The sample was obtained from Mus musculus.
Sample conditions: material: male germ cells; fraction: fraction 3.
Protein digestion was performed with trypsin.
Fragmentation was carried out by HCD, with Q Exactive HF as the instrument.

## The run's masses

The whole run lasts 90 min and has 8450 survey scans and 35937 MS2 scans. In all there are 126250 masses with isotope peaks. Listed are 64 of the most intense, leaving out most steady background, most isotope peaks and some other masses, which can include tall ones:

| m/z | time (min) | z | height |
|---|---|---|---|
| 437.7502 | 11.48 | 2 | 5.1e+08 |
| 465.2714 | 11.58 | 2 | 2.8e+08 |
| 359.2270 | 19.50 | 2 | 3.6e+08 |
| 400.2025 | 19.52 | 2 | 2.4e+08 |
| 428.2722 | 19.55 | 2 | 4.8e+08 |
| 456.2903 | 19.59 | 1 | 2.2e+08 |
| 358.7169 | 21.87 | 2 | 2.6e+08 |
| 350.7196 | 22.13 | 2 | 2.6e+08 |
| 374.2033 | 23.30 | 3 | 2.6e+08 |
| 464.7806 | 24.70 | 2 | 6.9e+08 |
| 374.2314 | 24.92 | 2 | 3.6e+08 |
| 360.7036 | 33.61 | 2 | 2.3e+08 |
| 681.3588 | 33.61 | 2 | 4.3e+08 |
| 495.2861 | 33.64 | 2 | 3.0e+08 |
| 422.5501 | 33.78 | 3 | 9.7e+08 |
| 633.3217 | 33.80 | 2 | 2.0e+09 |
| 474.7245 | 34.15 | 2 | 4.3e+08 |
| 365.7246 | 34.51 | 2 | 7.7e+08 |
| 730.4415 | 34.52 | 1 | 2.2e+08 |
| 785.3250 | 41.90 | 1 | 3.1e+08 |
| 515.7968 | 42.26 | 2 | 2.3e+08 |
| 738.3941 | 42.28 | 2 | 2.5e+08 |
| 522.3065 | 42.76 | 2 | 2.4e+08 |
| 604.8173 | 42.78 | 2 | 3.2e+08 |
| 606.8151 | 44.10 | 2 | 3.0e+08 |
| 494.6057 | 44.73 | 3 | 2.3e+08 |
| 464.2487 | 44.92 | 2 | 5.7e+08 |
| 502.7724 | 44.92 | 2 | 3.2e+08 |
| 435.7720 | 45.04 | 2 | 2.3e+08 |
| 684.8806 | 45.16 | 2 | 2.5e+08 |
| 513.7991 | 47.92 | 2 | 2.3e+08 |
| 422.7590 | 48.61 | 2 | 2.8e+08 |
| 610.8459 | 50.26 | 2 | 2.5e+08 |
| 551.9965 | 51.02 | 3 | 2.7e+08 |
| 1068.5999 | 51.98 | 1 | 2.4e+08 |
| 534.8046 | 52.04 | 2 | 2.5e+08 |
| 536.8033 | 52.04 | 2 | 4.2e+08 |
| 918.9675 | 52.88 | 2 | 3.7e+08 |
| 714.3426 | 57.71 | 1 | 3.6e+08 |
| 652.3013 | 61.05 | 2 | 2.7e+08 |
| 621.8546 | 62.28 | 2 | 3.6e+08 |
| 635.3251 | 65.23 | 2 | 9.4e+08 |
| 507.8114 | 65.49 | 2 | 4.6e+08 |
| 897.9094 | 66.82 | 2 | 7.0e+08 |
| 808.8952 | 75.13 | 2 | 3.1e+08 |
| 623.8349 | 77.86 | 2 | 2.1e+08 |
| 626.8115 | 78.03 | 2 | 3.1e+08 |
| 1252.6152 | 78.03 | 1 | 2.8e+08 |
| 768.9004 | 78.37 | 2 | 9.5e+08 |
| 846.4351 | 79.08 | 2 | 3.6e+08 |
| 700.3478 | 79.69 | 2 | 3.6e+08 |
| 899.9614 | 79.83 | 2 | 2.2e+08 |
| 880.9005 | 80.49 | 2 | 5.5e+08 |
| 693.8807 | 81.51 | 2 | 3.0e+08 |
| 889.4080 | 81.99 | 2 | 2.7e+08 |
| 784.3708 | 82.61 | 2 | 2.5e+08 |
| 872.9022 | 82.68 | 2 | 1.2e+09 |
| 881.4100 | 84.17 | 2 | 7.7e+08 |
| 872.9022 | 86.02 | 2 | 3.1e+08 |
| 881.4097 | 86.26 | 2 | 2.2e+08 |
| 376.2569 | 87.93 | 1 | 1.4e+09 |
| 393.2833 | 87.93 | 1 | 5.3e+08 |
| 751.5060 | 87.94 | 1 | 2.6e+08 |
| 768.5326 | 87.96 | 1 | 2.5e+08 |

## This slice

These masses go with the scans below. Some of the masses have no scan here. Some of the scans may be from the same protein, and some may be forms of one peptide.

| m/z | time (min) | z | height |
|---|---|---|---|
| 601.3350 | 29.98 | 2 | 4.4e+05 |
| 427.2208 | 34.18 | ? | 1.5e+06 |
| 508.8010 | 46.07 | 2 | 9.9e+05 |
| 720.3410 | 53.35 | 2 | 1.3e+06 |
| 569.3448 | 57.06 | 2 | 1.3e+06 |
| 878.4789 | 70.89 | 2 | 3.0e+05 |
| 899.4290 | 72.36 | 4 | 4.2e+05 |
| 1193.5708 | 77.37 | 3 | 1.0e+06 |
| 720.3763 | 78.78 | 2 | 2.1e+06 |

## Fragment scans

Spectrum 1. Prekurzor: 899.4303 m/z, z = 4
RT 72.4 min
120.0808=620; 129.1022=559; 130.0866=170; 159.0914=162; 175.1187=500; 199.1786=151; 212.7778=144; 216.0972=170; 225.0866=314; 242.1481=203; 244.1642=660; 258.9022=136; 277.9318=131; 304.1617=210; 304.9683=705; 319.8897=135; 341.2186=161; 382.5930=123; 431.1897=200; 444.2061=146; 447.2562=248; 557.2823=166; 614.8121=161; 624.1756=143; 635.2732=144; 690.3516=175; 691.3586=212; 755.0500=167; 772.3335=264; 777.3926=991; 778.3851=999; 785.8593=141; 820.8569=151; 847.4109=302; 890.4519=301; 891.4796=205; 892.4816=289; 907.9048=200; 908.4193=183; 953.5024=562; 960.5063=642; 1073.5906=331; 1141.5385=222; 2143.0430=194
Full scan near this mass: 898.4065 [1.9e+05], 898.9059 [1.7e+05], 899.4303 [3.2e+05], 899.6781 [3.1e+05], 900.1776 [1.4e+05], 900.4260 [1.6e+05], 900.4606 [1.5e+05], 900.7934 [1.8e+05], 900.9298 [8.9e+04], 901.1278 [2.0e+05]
Assignments: 175.12 y1 +R | 304.16 y2 +E | 635.27 y5 +AME | 772.33 y6 +H | 1141.54 y9 +QLQ | 907.90 y17++ | 847.41 b7 | 960.51 b8 +L | 1073.59 b9 +L | 120.08 imm F
Top hit: KLEM(+15.99)SELLLQQFSSQSSAAGGNEQLQHAMEER at M+2 [fairly confident]

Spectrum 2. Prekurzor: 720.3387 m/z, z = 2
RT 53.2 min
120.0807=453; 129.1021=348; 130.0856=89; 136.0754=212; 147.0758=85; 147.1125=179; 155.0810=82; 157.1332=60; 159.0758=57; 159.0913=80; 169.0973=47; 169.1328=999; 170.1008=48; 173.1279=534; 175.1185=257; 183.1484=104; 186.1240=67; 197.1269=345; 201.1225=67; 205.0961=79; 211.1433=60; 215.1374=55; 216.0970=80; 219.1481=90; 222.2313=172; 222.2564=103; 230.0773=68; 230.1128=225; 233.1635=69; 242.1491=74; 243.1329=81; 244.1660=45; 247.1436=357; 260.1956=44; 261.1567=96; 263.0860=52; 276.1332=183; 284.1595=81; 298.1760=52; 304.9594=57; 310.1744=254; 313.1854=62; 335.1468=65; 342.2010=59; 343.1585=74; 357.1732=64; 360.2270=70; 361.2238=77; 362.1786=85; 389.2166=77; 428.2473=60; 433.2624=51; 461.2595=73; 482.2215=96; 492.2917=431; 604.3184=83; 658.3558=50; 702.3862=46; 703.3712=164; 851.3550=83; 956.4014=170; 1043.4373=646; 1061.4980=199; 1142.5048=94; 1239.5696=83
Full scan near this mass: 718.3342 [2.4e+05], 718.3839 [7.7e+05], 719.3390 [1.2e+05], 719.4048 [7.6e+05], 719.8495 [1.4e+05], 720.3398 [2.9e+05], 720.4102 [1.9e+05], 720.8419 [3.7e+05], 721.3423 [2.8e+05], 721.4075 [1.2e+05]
Assignments: 147.11 y1 +K | 310.17 y2 +Y | 482.22 y4 +GD | 956.40 y8 | 1043.44 y9 +S | 1142.50 y10 +V | 201.12 b2 +SL | 298.18 b3 +P | 129.10 y1-H2O | 130.09 y1-NH3 | 173.13 a2 | 284.16 internal PVS | 136.08 imm Y | 159.09 imm W
Top hit: SLPVSSSNWGDYK [confident]

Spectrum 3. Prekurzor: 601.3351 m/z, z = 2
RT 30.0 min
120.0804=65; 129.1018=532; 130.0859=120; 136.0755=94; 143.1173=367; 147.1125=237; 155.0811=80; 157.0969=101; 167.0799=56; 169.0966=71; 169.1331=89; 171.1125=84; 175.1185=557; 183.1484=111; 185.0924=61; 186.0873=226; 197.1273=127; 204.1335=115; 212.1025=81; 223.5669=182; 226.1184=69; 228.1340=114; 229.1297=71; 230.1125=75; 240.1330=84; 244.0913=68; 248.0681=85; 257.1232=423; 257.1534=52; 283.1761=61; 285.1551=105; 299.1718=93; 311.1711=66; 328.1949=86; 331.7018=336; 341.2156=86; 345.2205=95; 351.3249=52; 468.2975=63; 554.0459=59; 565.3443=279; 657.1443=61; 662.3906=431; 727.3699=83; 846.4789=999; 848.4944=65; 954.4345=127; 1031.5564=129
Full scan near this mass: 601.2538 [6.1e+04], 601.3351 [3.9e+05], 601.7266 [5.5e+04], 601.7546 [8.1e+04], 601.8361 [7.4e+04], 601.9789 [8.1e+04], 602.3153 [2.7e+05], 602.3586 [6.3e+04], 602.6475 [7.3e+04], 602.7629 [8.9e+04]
Assignments: 175.12 y1 +R | 565.34 y5 | 662.39 y6 +P | 331.70 y6++ | 846.48 y8 +PS | 1031.56 y11 +GGA | 171.11 b2 +AV | 228.13 b3 +G | 285.16 b4 +G | 143.12 a2 | 129.10 internal VG-CO | 157.10 internal VG | 167.08 internal PS-H2O | 169.10 internal AP | 169.13 internal PV-CO | 185.09 internal PS | 186.09 internal GGA | 197.13 internal PV | 226.12 internal GAP
Top hit: AVGGAPSPPPPVR [confident]

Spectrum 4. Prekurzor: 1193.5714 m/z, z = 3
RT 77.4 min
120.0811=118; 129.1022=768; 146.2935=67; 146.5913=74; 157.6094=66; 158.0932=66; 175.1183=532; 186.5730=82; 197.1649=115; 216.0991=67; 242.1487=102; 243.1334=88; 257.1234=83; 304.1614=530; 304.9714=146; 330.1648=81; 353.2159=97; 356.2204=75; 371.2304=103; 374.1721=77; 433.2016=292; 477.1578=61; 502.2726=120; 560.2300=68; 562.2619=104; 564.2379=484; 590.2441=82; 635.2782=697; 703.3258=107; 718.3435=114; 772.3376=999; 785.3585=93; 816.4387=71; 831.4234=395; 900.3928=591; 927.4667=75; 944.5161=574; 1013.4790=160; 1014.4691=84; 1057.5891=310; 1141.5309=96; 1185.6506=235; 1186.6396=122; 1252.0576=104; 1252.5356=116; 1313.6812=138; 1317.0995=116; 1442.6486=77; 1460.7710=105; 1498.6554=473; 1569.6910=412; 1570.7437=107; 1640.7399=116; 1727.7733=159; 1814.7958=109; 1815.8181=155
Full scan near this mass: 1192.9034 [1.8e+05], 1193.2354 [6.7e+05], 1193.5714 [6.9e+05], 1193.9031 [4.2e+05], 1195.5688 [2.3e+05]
Assignments: 175.12 y1 +R | 304.16 y2 +E | 433.20 y3 +E | 564.24 y4 +M | 635.28 y5 +A | 772.34 y6 +H | 900.39 y7 +Q | 1013.48 y8 +L | 1141.53 y9 +Q | 1498.66 y13 | 1569.69 y14 +A | 785.36 y14++ | 1640.74 y15 +A | 1727.77 y16 +S | 1814.80 y17 +S | 1317.10 y24++ | 371.23 b3 +KLE | 502.27 b4 +M | 718.34 b6 +SE | 831.42 b7 +L | 944.52 b8 +L | 1057.59 b9 +L | 1185.65 b10 +Q | 1460.77 b12 +QF | 158.09 y1-NH3 | 562.26 y9-H2O++ | 1252.06 y23-NH3++ | 353.22 b3-H2O | 216.10 internal SQ | 242.15 internal LQ | 243.13 internal LE | 257.12 internal QQ | 330.16 internal SEL | 374.17 internal LEM | 120.08 imm F
Top hit: KLEMSELLLQQFSSQSSAAGGNEQLQHAMEER at M+2 [confident]

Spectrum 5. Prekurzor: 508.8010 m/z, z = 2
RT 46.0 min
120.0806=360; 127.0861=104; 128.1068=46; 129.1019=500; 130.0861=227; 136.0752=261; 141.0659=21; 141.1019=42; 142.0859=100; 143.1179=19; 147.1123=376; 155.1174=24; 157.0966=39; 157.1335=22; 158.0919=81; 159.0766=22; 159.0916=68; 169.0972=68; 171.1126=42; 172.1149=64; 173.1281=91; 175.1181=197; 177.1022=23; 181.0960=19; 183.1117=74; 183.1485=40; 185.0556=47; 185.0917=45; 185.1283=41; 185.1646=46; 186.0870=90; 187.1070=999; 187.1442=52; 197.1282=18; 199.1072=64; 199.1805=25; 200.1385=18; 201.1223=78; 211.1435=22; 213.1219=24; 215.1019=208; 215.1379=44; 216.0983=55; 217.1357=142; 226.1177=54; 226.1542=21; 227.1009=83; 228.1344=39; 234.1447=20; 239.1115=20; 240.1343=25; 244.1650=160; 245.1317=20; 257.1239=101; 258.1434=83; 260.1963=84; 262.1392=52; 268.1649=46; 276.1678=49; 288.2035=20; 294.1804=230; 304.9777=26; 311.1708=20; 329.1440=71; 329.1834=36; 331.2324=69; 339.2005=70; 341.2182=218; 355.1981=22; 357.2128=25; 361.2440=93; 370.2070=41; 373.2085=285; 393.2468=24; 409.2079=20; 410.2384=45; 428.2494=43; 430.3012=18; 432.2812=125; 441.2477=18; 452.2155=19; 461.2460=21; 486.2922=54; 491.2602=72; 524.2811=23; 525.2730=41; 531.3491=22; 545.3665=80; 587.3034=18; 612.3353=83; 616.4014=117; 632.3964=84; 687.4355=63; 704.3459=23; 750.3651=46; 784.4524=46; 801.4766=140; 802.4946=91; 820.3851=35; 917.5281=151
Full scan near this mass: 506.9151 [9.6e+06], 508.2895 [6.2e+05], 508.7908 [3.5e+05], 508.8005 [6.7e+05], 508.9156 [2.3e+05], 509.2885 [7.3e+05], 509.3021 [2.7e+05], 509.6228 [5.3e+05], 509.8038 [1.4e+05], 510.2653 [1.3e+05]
Assignments: 147.11 y1 +K | 260.20 y2 +L | 331.23 y3 +A | 430.30 y4 +V | 531.35 y5 +T | 632.40 y6 +T | 802.49 y8 +GL | 917.53 y9 +N(+0.98) | 215.10 b2 +VN(+0.98) | 587.30 b6 | 129.10 y1-H2O | 130.09 y1-NH3 | 187.11 a2 | 373.21 internal GLTT
Top hit: VN(+0.98)GLTTVALK [confident]

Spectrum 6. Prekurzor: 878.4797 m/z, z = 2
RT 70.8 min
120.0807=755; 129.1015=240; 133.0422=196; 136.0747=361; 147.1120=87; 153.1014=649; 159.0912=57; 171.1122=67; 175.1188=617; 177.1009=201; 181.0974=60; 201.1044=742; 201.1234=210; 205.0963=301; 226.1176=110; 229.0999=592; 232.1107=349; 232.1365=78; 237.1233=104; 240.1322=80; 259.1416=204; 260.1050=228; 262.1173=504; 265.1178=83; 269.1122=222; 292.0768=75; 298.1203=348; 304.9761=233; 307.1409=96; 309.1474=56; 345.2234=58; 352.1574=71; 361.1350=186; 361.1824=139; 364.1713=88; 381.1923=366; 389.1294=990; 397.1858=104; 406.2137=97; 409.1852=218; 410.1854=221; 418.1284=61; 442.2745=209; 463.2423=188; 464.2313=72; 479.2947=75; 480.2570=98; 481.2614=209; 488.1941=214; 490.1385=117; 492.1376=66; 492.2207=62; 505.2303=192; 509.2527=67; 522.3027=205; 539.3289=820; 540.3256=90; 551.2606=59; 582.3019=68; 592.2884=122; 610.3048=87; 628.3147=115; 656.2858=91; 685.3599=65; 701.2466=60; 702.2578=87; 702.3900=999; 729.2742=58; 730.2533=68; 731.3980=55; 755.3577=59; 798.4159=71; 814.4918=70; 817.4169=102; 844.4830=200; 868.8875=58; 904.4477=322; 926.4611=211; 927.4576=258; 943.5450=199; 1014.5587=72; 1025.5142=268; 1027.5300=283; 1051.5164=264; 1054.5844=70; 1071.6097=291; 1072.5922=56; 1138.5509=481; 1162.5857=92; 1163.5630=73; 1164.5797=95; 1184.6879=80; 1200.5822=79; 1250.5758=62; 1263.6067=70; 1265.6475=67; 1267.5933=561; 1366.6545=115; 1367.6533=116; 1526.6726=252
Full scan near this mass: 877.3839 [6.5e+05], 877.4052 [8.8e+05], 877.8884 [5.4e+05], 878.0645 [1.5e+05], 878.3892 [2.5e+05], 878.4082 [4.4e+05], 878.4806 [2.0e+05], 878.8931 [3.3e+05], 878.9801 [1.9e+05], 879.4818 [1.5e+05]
Assignments: 175.12 y1 +R | 505.23 y4 +TND | 731.40 y6 +LI | 844.48 y7 +I | 943.55 y8 +V | 1071.61 y9 +Q | 1184.69 y10 +L | 171.11 b2 +VA | 685.36 b7 | 1054.58 y9-NH3 | 153.10 b2-H2O
Top hit: VAADSQLQVILITNDR [fairly confident]

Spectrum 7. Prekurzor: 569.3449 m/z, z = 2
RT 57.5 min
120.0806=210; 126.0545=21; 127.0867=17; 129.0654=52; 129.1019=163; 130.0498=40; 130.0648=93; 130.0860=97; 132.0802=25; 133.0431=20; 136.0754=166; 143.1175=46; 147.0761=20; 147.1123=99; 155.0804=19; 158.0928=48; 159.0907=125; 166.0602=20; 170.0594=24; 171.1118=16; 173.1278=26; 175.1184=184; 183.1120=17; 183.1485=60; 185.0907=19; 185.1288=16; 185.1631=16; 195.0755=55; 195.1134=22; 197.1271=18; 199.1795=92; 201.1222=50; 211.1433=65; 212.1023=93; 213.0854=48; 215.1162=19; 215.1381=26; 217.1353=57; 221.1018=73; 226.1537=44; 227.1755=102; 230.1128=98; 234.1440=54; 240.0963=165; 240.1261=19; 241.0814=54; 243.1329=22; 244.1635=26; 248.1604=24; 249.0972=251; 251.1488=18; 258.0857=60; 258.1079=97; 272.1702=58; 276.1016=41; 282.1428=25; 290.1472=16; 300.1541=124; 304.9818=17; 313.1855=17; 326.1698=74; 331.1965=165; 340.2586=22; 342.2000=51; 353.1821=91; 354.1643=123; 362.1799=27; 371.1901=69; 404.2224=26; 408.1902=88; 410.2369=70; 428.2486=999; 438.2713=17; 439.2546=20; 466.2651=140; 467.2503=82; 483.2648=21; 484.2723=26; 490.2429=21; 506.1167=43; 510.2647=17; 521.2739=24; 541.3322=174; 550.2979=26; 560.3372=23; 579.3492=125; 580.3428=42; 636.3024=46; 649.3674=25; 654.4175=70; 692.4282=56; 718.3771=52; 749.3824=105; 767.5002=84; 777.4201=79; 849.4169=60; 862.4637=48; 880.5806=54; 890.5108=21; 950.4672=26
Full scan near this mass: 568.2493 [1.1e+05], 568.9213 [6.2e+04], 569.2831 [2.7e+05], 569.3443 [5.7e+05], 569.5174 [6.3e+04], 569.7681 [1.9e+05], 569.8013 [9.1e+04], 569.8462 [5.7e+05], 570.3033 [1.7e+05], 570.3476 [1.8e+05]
Assignments: 147.11 y1 +K | 234.14 y2 +S | 331.20 y3 +P | 428.25 y4 +P | 541.33 y5 +L | 654.42 y6 +I | 767.50 y7 +L | 880.58 y8 +I | 258.11 b2 +QE | 371.19 b3 +I | 484.27 b4 +L | 129.10 y1-H2O | 130.09 y1-NH3 | 313.19 y3-H2O | 410.24 y4-H2O | 240.10 b2-H2O | 241.08 b2-NH3 | 353.18 b3-H2O | 354.16 b3-NH3 | 466.27 b4-H2O | 467.25 b4-NH3 | 579.35 b5-H2O | 692.43 b6-H2O | 230.11 a2 | 560.34 prec-H2O++ | 183.15 internal LP-CO | 185.09 internal PS | 195.11 internal PP | 199.18 internal IL-CO | 211.14 internal LP | 215.14 internal EI-CO | 227.18 internal IL | 243.13 internal EI | 282.14 internal PPS | 340.26 internal ILI
Top hit: QEILILPPSK [confident]

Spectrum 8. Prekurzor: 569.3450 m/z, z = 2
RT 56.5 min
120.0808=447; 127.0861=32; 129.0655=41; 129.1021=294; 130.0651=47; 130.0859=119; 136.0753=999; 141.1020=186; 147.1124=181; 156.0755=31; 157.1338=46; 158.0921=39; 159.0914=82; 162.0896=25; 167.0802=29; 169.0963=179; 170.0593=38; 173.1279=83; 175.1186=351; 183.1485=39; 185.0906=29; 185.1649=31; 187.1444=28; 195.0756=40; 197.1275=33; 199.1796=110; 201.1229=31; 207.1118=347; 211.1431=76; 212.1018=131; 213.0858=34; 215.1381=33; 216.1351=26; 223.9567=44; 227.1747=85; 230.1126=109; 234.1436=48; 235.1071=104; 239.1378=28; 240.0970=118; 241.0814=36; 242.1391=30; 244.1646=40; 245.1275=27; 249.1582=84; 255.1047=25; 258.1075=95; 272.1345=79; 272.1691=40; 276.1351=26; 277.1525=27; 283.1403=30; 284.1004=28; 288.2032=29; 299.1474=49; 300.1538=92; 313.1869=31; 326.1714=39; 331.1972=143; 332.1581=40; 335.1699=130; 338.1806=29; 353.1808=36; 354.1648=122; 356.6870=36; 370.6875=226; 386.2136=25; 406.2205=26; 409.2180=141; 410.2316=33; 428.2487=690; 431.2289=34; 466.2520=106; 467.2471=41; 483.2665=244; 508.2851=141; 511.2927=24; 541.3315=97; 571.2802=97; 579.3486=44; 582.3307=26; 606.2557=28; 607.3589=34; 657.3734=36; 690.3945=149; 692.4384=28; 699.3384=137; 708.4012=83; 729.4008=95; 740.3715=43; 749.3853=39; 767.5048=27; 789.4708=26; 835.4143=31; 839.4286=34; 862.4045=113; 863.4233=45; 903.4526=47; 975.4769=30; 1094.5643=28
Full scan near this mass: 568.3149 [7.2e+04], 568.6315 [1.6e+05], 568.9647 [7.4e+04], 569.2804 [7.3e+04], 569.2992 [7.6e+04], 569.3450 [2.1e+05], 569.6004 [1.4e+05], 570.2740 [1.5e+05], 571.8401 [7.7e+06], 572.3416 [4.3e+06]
The same precursor as scan 7. Recurring here: that scan's b2, y1, y2, y3, y4, y5 and y7.
Assignments: 147.11 y1 +K | 234.14 y2 +S | 331.20 y3 +P | 428.25 y4 +P | 541.33 y5 +L | 767.50 y7 +LI | 258.11 b2 +QE | 129.10 y1-H2O | 130.09 y1-NH3 | 216.14 y2-H2O | 313.19 y3-H2O | 240.10 b2-H2O | 241.08 b2-NH3 | 353.18 b3-H2O | 354.16 b3-NH3 | 467.25 b4-NH3 | 579.35 b5-H2O | 692.44 b6-H2O | 230.11 a2
Top hit: QEILILPPSK [confident]

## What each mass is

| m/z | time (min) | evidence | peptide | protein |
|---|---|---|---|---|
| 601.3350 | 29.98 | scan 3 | AVGGAPSPPPPVR | Tbc1d10b |
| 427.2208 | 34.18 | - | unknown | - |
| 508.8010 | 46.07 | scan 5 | VN(+0.98)GLTTVALK | Gatad2a |
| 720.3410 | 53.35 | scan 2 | SLPVSSSNWGDYK | Shoc1 |
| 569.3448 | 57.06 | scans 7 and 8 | QEILILPPSK | Shoc1 |
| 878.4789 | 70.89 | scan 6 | VAADSQLQVILITNDR | Dis3 |
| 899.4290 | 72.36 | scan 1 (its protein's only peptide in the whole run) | KLEM(+15.99)SELLLQQFSSQSSAAGGNEQLQHAMEER at M+2 | Golga2 (rests on one peptide) |
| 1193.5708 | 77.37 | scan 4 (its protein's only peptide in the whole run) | KLEMSELLLQQFSSQSSAAGGNEQLQHAMEER at M+2 | Golga2 (rests on one peptide) |
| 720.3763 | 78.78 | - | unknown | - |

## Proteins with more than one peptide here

- Scans 2, 7 and 8: 2 peptides of Protein shortage in chiasmata 1 ortholog (Shoc1, A2ALV5). These scans cover residues 244-253 and 1433-1445 of its 1481 residues.